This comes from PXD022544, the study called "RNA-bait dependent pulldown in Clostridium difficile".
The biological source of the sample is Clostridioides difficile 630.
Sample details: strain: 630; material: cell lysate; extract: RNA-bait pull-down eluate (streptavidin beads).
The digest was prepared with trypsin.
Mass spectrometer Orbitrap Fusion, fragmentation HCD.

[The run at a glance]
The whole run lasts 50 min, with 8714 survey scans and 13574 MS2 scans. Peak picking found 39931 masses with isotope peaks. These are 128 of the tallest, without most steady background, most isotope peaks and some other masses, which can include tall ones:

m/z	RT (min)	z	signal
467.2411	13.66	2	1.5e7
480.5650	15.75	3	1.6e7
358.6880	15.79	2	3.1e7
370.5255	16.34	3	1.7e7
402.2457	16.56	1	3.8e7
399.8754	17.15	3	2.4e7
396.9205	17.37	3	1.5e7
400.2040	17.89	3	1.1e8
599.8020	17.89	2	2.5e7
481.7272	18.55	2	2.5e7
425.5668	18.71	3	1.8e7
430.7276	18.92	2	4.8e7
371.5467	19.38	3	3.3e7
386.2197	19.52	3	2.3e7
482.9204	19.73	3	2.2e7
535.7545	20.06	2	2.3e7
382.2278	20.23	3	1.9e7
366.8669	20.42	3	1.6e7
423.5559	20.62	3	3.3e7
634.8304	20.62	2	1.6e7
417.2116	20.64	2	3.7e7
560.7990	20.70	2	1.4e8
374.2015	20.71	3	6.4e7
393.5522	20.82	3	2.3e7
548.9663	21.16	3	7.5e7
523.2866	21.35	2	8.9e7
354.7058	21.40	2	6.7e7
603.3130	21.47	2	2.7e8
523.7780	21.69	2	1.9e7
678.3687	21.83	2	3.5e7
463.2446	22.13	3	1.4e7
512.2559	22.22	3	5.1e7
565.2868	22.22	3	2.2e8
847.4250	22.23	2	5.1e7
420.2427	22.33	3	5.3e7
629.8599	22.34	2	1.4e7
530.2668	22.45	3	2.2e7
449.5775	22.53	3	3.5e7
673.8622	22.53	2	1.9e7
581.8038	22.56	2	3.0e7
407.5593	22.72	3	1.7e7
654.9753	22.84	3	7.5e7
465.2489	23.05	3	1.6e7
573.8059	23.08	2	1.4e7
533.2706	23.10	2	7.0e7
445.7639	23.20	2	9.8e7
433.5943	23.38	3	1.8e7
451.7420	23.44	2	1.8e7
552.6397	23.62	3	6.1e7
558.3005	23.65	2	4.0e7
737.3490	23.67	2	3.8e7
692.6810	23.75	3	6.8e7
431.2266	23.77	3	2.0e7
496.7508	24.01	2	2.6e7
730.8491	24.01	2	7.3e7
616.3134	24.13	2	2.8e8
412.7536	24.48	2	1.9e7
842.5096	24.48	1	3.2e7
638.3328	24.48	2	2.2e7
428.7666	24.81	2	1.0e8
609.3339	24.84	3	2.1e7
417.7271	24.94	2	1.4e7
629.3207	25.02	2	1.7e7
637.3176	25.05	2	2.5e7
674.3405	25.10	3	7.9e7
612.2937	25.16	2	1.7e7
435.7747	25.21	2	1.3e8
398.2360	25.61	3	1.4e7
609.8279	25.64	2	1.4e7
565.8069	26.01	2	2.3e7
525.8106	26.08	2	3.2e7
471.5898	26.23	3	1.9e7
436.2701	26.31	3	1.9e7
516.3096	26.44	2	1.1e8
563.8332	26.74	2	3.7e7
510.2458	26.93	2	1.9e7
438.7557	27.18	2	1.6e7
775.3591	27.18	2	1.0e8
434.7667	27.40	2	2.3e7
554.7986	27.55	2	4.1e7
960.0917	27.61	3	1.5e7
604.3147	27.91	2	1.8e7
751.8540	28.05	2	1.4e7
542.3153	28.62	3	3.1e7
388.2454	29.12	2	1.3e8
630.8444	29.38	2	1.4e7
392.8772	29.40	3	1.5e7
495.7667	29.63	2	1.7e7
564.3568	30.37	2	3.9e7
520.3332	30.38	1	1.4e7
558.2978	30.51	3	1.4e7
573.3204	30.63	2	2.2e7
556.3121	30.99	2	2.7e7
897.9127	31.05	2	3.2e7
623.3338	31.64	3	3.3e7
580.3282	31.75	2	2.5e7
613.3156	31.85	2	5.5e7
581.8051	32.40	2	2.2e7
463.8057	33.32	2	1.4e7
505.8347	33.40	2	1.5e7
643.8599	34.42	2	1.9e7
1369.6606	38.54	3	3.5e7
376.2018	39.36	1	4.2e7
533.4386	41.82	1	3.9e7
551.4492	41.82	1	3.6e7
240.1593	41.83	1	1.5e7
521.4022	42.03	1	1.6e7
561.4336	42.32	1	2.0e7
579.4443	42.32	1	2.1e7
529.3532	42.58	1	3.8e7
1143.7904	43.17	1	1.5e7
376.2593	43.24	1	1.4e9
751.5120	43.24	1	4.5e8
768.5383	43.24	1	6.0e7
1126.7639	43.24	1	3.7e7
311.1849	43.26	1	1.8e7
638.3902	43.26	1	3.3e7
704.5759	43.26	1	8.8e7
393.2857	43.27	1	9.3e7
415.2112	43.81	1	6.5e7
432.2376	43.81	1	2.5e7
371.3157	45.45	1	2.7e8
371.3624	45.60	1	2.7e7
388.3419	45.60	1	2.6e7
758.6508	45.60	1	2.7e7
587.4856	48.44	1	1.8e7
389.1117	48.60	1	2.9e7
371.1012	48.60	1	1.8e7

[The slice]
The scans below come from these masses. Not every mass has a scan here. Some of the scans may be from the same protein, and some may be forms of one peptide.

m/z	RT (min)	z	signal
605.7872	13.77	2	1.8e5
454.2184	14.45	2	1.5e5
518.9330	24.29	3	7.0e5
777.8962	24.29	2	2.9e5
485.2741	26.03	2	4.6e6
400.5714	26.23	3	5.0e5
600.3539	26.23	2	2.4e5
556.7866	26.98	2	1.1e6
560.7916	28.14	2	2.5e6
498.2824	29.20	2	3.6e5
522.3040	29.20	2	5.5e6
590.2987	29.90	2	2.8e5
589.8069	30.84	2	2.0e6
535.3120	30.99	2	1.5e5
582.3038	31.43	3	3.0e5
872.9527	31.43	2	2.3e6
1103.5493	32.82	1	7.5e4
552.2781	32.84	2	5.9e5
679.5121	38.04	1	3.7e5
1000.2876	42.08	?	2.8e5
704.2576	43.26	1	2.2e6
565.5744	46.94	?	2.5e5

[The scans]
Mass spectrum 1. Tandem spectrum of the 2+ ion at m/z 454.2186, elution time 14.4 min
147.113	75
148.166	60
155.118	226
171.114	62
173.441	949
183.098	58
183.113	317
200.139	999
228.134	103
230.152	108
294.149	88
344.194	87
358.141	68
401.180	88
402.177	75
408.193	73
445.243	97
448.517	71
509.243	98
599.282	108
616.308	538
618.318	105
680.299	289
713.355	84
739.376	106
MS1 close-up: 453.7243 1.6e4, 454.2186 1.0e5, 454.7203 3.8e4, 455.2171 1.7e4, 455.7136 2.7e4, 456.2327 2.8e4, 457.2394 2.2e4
Likeliest peptide: NLGNTNM[Oxidation]K
Est. probability: 0.99
From: Aldo/keto reductase putative ferredoxin (CD630_05610, Q189A3)
Labelled peaks: y1 at 147.11, y2 at 294.15, y3 at 408.19, y4 at 509.24, y6 at 680.30, b2 at 228.13, y2-CH4SO at 230.15, y3-CH4SO at 344.19, y4-CH4SO at 445.24, y6-CH4SO at 616.31, a2 at 200.14

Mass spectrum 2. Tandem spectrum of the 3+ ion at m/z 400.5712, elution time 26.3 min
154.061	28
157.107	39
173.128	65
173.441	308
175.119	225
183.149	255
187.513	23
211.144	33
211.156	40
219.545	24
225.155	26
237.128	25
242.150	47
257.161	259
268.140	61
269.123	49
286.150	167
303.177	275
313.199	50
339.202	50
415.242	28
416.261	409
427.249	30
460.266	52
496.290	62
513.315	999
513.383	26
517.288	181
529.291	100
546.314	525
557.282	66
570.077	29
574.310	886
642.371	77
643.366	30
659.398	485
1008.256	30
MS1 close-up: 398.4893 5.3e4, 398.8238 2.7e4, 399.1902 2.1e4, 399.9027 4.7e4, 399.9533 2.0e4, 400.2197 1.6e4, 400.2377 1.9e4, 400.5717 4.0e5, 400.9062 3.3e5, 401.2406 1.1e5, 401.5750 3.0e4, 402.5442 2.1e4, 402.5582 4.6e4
Likeliest peptide: RVGFGGIPIQR
Est. probability: 0.99
From: Aldo/keto reductase putative ferredoxin (CD630_05610, Q189A3)
Labelled peaks: y1 at 175.12, y2 at 303.18, y3 at 416.26, y4 at 513.32, y4++ at 257.16, b3 at 313.20, b4 at 460.27, b5 at 517.29, b6 at 574.31, y1-H2O at 157.11, y2-NH3 at 286.15, y4-NH3 at 496.29, b6-NH3 at 557.28, a6 at 546.31, int IP-CO at 183.15, int IP at 211.14, int IQ at 242.15, int PIQ at 339.20

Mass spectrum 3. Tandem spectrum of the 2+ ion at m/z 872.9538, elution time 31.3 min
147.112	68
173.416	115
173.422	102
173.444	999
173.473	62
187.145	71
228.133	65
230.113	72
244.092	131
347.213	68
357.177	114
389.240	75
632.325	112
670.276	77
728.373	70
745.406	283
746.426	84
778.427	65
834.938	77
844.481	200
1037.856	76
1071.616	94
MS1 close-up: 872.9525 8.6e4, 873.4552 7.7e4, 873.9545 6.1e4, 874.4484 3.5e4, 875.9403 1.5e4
Likeliest peptide: ITQDDTNLVINELEK
Est. probability: 0.90
From: Aldo/keto reductase putative ferredoxin (CD630_05610, Q189A3)
Labelled peaks: y1 at 147.11, y3 at 389.24, y5 at 632.33, y6 at 745.41, y7 at 844.48, y9 at 1071.62, y6-NH3 at 728.37, a2 at 187.15, int INE at 357.18

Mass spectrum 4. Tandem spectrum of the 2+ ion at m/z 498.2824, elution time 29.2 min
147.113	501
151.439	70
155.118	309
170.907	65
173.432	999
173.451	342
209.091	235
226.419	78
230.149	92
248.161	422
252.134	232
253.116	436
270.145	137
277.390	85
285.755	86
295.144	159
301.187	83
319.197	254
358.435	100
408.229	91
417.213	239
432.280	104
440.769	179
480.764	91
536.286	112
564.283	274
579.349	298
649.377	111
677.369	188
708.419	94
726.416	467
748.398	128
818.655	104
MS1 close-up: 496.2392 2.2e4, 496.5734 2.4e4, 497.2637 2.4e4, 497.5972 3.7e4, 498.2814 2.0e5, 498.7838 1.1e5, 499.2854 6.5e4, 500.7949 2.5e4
Likeliest peptide: [Delta:H(2)C(2)]-DKFFLATK
Est. probability: 0.90
From: Aldo/keto reductase putative ferredoxin (CD630_05610, Q189A3)
Labelled peaks: y1 at 147.11, y2 at 248.16, y3 at 319.20, y4 at 432.28, y5 at 579.35, y6 at 726.42, b2 at 270.15, b3 at 417.21, b4 at 564.28, b5 at 677.37, b6 at 748.40, y2-H2O at 230.15, y3-H2O at 301.19, y6-H2O at 708.42, b2-H2O at 252.13, b2-NH3 at 253.12, a4 at 536.29, int FF at 295.14, int FFL at 408.23

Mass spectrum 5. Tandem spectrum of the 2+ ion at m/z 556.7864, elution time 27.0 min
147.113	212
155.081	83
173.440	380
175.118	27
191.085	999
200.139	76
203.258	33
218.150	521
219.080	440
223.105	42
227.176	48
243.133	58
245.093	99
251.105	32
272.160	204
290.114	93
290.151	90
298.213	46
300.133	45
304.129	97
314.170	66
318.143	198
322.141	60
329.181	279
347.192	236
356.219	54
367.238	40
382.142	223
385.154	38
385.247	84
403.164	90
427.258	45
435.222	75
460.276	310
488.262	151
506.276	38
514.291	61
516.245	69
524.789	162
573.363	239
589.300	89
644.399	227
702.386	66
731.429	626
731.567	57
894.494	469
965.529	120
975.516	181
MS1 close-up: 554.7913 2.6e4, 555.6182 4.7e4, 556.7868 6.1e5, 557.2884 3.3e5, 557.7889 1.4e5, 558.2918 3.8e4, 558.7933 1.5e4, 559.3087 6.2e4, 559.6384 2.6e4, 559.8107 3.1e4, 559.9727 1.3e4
Likeliest peptide: M[Oxidation]AYSALLEAK
Est. probability: 0.99
From: Aldo/keto reductase putative ferredoxin (CD630_05610, Q189A3)
Labelled peaks: y1 at 147.11, y2 at 218.15, y3 at 347.19, y4 at 460.28, y5 at 573.36, y6 at 644.40, y7 at 731.43, y8 at 894.49, y9 at 965.53, b2 at 219.08, b3 at 382.14, y2-H2O at 200.14, y3-H2O at 329.18, b2-CH4SO at 155.08, b3-CH4SO at 318.14, b6-CH4SO at 589.30, b7-CH4SO at 702.39, a2 at 191.09, p-CH4SO++ at 524.79, int LL at 227.18, int LE at 243.13, int YS at 251.11, int SAL at 272.16, int ALL at 298.21, int AYS-H2O at 304.13, int LEA at 314.17, int AYS at 322.14, int LLE at 356.22, int SALL at 385.25, int ALLE at 427.26, int YSAL at 435.22

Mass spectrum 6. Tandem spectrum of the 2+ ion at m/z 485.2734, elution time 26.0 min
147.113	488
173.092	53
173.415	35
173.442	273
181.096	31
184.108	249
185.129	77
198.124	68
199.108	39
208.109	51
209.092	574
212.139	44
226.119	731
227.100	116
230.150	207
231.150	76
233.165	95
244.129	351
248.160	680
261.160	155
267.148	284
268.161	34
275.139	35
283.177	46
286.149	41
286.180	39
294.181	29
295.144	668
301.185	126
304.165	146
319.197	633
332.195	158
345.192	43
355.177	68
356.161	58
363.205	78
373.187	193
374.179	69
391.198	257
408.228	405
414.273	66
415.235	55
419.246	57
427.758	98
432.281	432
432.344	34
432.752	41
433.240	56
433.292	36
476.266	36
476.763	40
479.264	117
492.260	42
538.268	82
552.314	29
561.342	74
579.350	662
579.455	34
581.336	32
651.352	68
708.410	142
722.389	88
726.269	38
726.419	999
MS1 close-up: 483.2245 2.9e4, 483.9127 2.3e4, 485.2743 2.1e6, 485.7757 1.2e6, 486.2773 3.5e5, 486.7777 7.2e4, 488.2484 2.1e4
Compared with scan 4, the neutral mass is about 26.02 Da lighter. Recurring here: scan 4's y1, y2, y3, y4, y5 and y6. Shifted by that mass: scan 4's b2 to 244.13, b3 to 391.20, b4 to 538.27, b5 to 651.35, b6 to 722.39.
Likeliest peptide: DKFFLATK
Est. probability: 0.99
From: Aldo/keto reductase putative ferredoxin (CD630_05610, Q189A3)
Labelled peaks: y1 at 147.11, y2 at 248.16, y3 at 319.20, y4 at 432.28, y5 at 579.35, y6 at 726.42, y7++ at 427.76, b2 at 244.13, b3 at 391.20, b4 at 538.27, b5 at 651.35, b6 at 722.39, y2-H2O at 230.15, y3-H2O at 301.19, y4-H2O at 414.27, y5-H2O at 561.34, y6-H2O at 708.41, y7-NH3++ at 419.25, b2-H2O at 226.12, b2-NH3 at 227.10, b3-H2O at 373.19, a3 at 363.21, p-H2O++ at 476.27, p-NH3++ at 476.76, int AT at 173.09, int LA at 185.13, int FL-CO at 233.17, int FL at 261.16, int FF-CO at 267.15, int FF at 295.14, int FLA at 332.20, int FFL at 408.23, int FFLA at 479.26

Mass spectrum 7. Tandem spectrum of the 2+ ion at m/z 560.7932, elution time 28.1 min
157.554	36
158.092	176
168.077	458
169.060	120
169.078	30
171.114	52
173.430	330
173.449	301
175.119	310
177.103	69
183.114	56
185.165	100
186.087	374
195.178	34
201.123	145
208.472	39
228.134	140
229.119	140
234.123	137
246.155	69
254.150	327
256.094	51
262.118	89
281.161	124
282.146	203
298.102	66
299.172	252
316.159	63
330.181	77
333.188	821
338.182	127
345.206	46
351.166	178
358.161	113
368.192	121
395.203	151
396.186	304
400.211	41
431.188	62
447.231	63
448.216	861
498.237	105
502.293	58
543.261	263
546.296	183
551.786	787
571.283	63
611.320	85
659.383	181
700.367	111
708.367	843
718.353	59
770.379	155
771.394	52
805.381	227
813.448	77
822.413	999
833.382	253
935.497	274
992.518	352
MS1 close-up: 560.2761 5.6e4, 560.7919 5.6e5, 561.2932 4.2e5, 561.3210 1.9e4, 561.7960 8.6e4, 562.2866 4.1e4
Likeliest peptide: QGINFIDSAR
Est. probability: 0.99
From: Aldo/keto reductase putative ferredoxin (CD630_05610, Q189A3)
Labelled peaks: y1 at 175.12, y2 at 246.16, y3 at 333.19, y4 at 448.22, y6 at 708.37, y7 at 822.41, y8 at 935.50, y9 at 992.52, b2 at 186.09, b3 at 299.17, y3-NH3 at 316.16, y4-NH3 at 431.19, y7-NH3 at 805.38, b2-H2O at 168.08, b2-NH3 at 169.06, b3-H2O at 281.16, b3-NH3 at 282.15, b4-H2O at 395.20, b4-NH3 at 396.19, b5-NH3 at 543.26, b7-H2O at 770.38, a2 at 158.09, p-H2O++ at 551.79, int GI at 171.11, int ID-CO at 201.12, int IN at 228.13, int ID at 229.12, int NF-CO at 234.12, int NF at 262.12

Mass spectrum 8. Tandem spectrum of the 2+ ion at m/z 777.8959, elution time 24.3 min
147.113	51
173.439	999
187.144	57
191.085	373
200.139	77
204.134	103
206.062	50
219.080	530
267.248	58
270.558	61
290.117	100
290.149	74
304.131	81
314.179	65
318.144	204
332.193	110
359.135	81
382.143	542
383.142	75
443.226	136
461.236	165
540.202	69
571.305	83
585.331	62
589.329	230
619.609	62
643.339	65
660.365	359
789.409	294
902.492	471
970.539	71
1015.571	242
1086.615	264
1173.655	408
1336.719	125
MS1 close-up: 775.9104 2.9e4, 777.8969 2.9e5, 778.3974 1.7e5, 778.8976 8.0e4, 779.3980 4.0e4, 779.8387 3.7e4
Against scan 5, this peptide measures about 442.22 Da heavier. The peaks in common include scan 5's b2, b3 and y1. Moved by the same mass: scan 5's y2 to 660.37 (y6 here), y3 to 789.41 (y7 here), y4 to 902.49 (y8 here), y5 to 1015.57 (y9 here), y6 to 1086.62 (y10 here).
Likeliest peptide: M[Oxidation]AYSALLEAKEQGK
Est. probability: 0.99
From: Aldo/keto reductase putative ferredoxin (CD630_05610, Q189A3)
Labelled peaks: y1 at 147.11, y2 at 204.13, y3 at 332.19, y4 at 461.24, y5 at 589.33, y6 at 660.37, y7 at 789.41, y8 at 902.49, y9 at 1015.57, y10 at 1086.62, y11 at 1173.66, y12 at 1336.72, b2 at 219.08, b3 at 382.14, y3-H2O at 314.18, y4-H2O at 443.23, y6-NH3 at 643.34, b3-CH4SO at 318.14, a2 at 191.09, int AK at 200.14

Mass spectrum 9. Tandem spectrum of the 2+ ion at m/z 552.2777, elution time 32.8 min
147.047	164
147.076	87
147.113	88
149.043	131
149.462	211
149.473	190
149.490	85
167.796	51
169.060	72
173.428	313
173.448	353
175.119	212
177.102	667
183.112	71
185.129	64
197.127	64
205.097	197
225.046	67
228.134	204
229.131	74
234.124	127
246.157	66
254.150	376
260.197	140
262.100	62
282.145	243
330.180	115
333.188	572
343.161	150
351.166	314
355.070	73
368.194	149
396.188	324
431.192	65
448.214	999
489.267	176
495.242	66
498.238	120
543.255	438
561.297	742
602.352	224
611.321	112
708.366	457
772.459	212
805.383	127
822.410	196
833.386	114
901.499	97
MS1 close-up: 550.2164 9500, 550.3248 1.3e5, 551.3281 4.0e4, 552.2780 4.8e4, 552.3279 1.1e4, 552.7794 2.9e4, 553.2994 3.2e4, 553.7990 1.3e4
Against scan 7, the neutral mass is about 17.03 Da lighter. Shared peaks include that scan's y1, y2, y3, y4, y6 and y7. Shifted by that mass: scan 7's b2 to 169.06, b3 to 282.15.
Likeliest peptide: [Gln->pyro-Glu]-QGINFIDSAR
Est. probability: 0.99
From: Aldo/keto reductase putative ferredoxin (CD630_05610, Q189A3)
Labelled peaks: y1 at 175.12, y2 at 246.16, y3 at 333.19, y4 at 448.21, y5 at 561.30, y6 at 708.37, y7 at 822.41, b2 at 169.06, b3 at 282.15, b4 at 396.19, b5 at 543.26, y2-NH3 at 229.13, y4-NH3 at 431.19, y7-NH3 at 805.38, a3 at 254.15, a4 at 368.19, int IN at 228.13

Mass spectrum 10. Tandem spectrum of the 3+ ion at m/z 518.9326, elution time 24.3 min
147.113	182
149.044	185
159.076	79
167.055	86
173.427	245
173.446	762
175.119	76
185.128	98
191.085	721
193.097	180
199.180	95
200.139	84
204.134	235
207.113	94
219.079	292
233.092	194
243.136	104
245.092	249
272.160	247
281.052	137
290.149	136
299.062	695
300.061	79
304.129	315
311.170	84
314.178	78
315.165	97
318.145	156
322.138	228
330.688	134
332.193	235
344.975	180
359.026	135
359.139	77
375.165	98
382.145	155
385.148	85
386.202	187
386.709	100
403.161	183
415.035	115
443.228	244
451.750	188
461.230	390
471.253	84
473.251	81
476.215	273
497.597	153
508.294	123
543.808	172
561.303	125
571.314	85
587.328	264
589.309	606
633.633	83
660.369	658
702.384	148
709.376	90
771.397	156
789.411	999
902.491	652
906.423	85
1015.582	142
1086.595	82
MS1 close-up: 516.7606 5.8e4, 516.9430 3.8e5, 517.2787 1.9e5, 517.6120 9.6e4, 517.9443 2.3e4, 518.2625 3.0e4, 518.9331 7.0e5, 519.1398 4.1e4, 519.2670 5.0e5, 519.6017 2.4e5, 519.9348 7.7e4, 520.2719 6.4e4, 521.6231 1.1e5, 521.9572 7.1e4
Same neutral mass as scan 8, in a different charge state and at about the same time. Recurring here: that scan's y1, y2, y3, y4, y6, y7, y8 and y9.
Likeliest peptide: M[Oxidation]AYSALLEAKEQGK
Est. probability: 0.99
From: Aldo/keto reductase putative ferredoxin (CD630_05610, Q189A3)
Labelled peaks: y1 at 147.11, y2 at 204.13, y3 at 332.19, y4 at 461.23, y6 at 660.37, y6++ at 330.69, y7 at 789.41, y8 at 902.49, y8++ at 451.75, y9 at 1015.58, y9++ at 508.29, y10++ at 543.81, y11++ at 587.33, b2 at 219.08, b3 at 382.15, y3-NH3 at 315.17, y4-H2O at 443.23, y5-H2O at 571.31, y7-H2O at 771.40, y7-H2O++ at 386.20, b3-CH4SO at 318.15, b5-CH4SO at 476.22, b7-CH4SO at 702.38, a2 at 191.09, p-CH4SO+++ at 497.60, int SA at 159.08, int AL at 185.13, int AK at 200.14, int LE at 243.14, int SAL at 272.16, int AYS-H2O at 304.13, int AYS at 322.14

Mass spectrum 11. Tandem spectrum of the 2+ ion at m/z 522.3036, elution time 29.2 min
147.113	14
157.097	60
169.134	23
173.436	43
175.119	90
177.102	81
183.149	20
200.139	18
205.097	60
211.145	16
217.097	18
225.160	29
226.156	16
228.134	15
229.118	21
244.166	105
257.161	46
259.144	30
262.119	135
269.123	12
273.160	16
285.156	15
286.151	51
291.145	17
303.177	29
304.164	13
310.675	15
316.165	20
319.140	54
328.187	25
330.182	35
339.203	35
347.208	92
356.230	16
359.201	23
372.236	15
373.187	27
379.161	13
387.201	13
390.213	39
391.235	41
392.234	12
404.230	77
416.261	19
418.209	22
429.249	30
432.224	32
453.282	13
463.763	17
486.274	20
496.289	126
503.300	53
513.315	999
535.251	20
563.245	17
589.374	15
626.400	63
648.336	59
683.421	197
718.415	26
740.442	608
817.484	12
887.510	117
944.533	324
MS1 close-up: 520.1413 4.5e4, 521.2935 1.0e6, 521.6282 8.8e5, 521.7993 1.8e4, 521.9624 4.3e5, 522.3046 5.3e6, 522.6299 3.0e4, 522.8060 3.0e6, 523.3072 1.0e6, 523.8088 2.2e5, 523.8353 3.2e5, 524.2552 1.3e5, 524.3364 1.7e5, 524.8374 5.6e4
Relative to scan 2, the neutral mass is about 156.10 Da lighter. Shared peaks include that scan's y1, y2, y3 and y4. Moved by the same mass: scan 2's b3 to 157.10 (b2 here), b4 to 304.16 (b3 here), b6 to 418.21 (b5 here).
Likeliest peptide: VGFGGIPIQR
Est. probability: 0.99
From: Aldo/keto reductase putative ferredoxin (CD630_05610, Q189A3)
Labelled peaks: y1 at 175.12, y2 at 303.18, y3 at 416.26, y4 at 513.32, y5 at 626.40, y6 at 683.42, y7 at 740.44, y8 at 887.51, y9 at 944.53, b2 at 157.10, b3 at 304.16, b5 at 418.21, y4-NH3 at 496.29, a5 at 390.21, int GF-CO at 177.10, int IP-CO at 183.15, int GF at 205.10, int IP at 211.15, int GGI at 228.13, int GFG at 262.12, int GFGG at 319.14, int PIQ at 339.20

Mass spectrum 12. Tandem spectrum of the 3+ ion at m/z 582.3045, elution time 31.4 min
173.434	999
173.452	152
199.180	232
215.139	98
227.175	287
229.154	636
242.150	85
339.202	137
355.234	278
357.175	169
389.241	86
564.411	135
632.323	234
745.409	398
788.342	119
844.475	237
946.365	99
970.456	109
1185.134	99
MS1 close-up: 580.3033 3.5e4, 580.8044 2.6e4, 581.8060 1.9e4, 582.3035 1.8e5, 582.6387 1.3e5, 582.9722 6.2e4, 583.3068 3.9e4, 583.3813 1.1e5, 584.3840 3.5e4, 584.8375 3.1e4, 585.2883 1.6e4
Same neutral mass as scan 3, at another charge and at about the same time. The peaks in common include scan 3's y3, y5, y6 and y7.
Likeliest peptide: ITQDDTNLVINELEK
Est. probability: 0.90
From: Aldo/keto reductase putative ferredoxin (CD630_05610, Q189A3)
Labelled peaks: y3 at 389.24, y5 at 632.32, y6 at 745.41, y7 at 844.48, b2 at 215.14, b7 at 788.34, int INE at 357.18

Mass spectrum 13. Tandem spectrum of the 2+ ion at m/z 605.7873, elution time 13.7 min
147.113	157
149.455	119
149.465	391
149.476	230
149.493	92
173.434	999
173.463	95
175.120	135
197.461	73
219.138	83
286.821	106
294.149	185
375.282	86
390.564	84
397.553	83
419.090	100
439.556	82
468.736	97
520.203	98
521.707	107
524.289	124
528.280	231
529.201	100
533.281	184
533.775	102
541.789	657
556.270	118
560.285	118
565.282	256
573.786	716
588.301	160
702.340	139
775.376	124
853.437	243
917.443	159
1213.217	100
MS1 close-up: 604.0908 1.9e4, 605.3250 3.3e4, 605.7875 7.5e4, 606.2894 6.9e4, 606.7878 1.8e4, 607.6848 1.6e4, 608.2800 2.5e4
Likeliest peptide: M[Oxidation]RNLGNTNM[Oxidation]K
Est. probability: 0.70
From: Aldo/keto reductase putative ferredoxin (CD630_05610, Q189A3), if the peptide is right
Labelled peaks: y1 at 147.11, y2 at 294.15, b5 at 588.30, b6 at 702.34, b8 at 917.44, y7-H2O at 775.38, b8-CH4SO at 853.44

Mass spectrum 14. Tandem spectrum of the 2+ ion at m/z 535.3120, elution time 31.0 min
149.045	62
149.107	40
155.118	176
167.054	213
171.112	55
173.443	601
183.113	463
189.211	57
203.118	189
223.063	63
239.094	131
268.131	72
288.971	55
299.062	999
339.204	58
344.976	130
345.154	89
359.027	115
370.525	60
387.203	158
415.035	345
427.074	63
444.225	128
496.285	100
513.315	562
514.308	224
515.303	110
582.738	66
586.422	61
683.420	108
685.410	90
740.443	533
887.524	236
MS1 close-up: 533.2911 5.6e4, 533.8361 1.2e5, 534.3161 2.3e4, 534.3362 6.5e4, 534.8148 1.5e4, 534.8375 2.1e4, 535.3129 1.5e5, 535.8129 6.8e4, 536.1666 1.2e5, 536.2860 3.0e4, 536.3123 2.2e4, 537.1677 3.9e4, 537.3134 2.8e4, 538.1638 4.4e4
Compared with scan 11, this peptide measures about 26.02 Da heavier. Recurring here: that scan's y4, y6 and y7. Shifted by that mass: scan 11's b2 to 183.11, b5 to 444.23.
Likeliest peptide: [Delta:H(2)C(2)]-VGFGGIPIQR
Est. probability: 0.90
From: Aldo/keto reductase putative ferredoxin (CD630_05610, Q189A3)
Labelled peaks: y4 at 513.32, y6 at 683.42, y7 at 740.44, b2 at 183.11, b4 at 387.20, b5 at 444.23, y4-NH3 at 496.29, a2 at 155.12, int PIQ at 339.20

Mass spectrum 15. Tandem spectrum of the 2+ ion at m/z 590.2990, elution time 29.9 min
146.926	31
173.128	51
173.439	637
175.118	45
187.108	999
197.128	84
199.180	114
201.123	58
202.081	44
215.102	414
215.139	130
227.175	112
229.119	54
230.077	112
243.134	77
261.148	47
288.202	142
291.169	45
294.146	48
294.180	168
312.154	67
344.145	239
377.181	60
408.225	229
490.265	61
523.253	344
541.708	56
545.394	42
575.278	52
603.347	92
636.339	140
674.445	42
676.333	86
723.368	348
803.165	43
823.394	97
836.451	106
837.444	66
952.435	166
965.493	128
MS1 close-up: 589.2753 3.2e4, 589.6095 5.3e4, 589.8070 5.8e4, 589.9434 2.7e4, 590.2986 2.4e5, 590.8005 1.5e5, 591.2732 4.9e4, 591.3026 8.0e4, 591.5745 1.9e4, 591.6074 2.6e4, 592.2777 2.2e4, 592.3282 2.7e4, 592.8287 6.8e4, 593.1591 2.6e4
Likeliest peptide: DVEISLN[Deamidated]NFK
Est. probability: 0.95
Alternative assignments: DVEISLNN[Deamidated]FK - 0.05
The fragments leave the site open.
From: Aldo/keto reductase putative ferredoxin (CD630_05610, Q189A3)
Labelled peaks, taking the likeliest candidate: y2 at 294.18, y3 at 408.23, y4 at 523.25, y5 at 636.34, y6 at 723.37, y7 at 836.45, y8 at 965.49, b2 at 215.10, b3 at 344.15, a2 at 187.11, int IS-CO at 173.13, int IS at 201.12, int N[Deamidated]N-CO at 202.08, int EI-CO at 215.14, int VE at 229.12, int N[Deamidated]N at 230.08, int EI at 243.13

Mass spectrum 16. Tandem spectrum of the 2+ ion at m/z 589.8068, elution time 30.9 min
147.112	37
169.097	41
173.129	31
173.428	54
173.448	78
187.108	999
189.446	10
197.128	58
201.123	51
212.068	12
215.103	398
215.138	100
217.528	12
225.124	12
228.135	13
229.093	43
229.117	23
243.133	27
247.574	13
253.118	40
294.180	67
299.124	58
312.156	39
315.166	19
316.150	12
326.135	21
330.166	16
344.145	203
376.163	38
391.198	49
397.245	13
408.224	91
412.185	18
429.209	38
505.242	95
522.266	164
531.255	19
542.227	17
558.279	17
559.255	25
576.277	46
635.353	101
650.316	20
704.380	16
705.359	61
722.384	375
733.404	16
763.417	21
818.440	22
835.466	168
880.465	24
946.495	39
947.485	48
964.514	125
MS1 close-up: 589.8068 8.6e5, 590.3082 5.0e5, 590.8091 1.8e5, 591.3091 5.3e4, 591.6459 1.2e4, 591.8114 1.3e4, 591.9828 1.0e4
Relative to scan 15, this peptide measures about 0.98 Da lighter. The peaks in common include that scan's b2, b3, y2 and y3. Moved by the same mass: that scan's y4 to 522.27, y5 to 635.35, y6 to 722.38, y7 to 835.47, y8 to 964.51.
Likeliest peptide: DVEISLNNFK
Est. probability: 0.99
From: Aldo/keto reductase putative ferredoxin (CD630_05610, Q189A3)
Labelled peaks: y1 at 147.11, y2 at 294.18, y3 at 408.22, y4 at 522.27, y5 at 635.35, y6 at 722.38, y7 at 835.47, y8 at 964.51, b2 at 215.10, b3 at 344.15, y3-NH3 at 391.20, y4-NH3 at 505.24, y6-H2O at 704.38, y6-NH3 at 705.36, y7-NH3 at 818.44, y8-H2O at 946.50, y8-NH3 at 947.49, b3-H2O at 326.14, a2 at 187.11, a3 at 316.15, int IS-CO at 173.13, int IS at 201.12, int EI-CO at 215.14, int EI-H2O at 225.12, int LN at 228.14, int NN at 229.09, int VE at 229.12, int EI at 243.13, int EIS-H2O at 312.16, int SLN at 315.17, int EIS at 330.17, int NNF at 376.16, int SLNN at 429.21

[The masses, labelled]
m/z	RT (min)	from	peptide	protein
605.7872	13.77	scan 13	M[Oxidation]RNLGNTNM[Oxidation]K (uncertain)	Aldo/keto reductase putative ferredoxin (Q189A3), if the peptide is right
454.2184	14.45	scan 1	NLGNTNM[Oxidation]K	Aldo/keto reductase putative ferredoxin (Q189A3)
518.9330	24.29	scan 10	M[Oxidation]AYSALLEAKEQGK	Aldo/keto reductase putative ferredoxin (Q189A3)
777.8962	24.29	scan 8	M[Oxidation]AYSALLEAKEQGK	Aldo/keto reductase putative ferredoxin (Q189A3)
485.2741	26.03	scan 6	DKFFLATK	Aldo/keto reductase putative ferredoxin (Q189A3)
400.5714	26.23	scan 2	RVGFGGIPIQR	Aldo/keto reductase putative ferredoxin (Q189A3)
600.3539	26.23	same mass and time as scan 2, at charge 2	RVGFGGIPIQR	Aldo/keto reductase putative ferredoxin (Q189A3)
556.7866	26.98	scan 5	M[Oxidation]AYSALLEAK	Aldo/keto reductase putative ferredoxin (Q189A3)
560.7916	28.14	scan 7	QGINFIDSAR	Aldo/keto reductase putative ferredoxin (Q189A3)
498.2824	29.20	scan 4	[Delta:H(2)C(2)]-DKFFLATK	Aldo/keto reductase putative ferredoxin (Q189A3)
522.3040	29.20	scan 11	VGFGGIPIQR	Aldo/keto reductase putative ferredoxin (Q189A3)
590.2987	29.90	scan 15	DVEISLN[Deamidated]NFK (site uncertain)	Aldo/keto reductase putative ferredoxin (Q189A3)
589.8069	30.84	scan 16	DVEISLNNFK	Aldo/keto reductase putative ferredoxin (Q189A3)
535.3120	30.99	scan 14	[Delta:H(2)C(2)]-VGFGGIPIQR	Aldo/keto reductase putative ferredoxin (Q189A3)
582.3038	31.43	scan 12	ITQDDTNLVINELEK	Aldo/keto reductase putative ferredoxin (Q189A3)
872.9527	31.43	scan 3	ITQDDTNLVINELEK	Aldo/keto reductase putative ferredoxin (Q189A3)
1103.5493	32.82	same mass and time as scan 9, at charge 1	[Gln->pyro-Glu]-QGINFIDSAR	Aldo/keto reductase putative ferredoxin (Q189A3)
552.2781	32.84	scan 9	[Gln->pyro-Glu]-QGINFIDSAR	Aldo/keto reductase putative ferredoxin (Q189A3)
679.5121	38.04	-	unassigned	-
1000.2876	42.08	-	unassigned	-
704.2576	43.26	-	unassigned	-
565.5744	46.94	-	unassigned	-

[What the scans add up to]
- Scans 1, 2, 3, 4, 5, 6, 7, 8, 9, 10, 11, 12, 14, 15 and 16: 9 peptides of Aldo/keto reductase putative ferredoxin (CD630_05610, Q189A3). These scans cover residues 3-10, 13-48, 66-73, 85-94 and 119-132 of its 331 residues. Scan 13 may belong here too.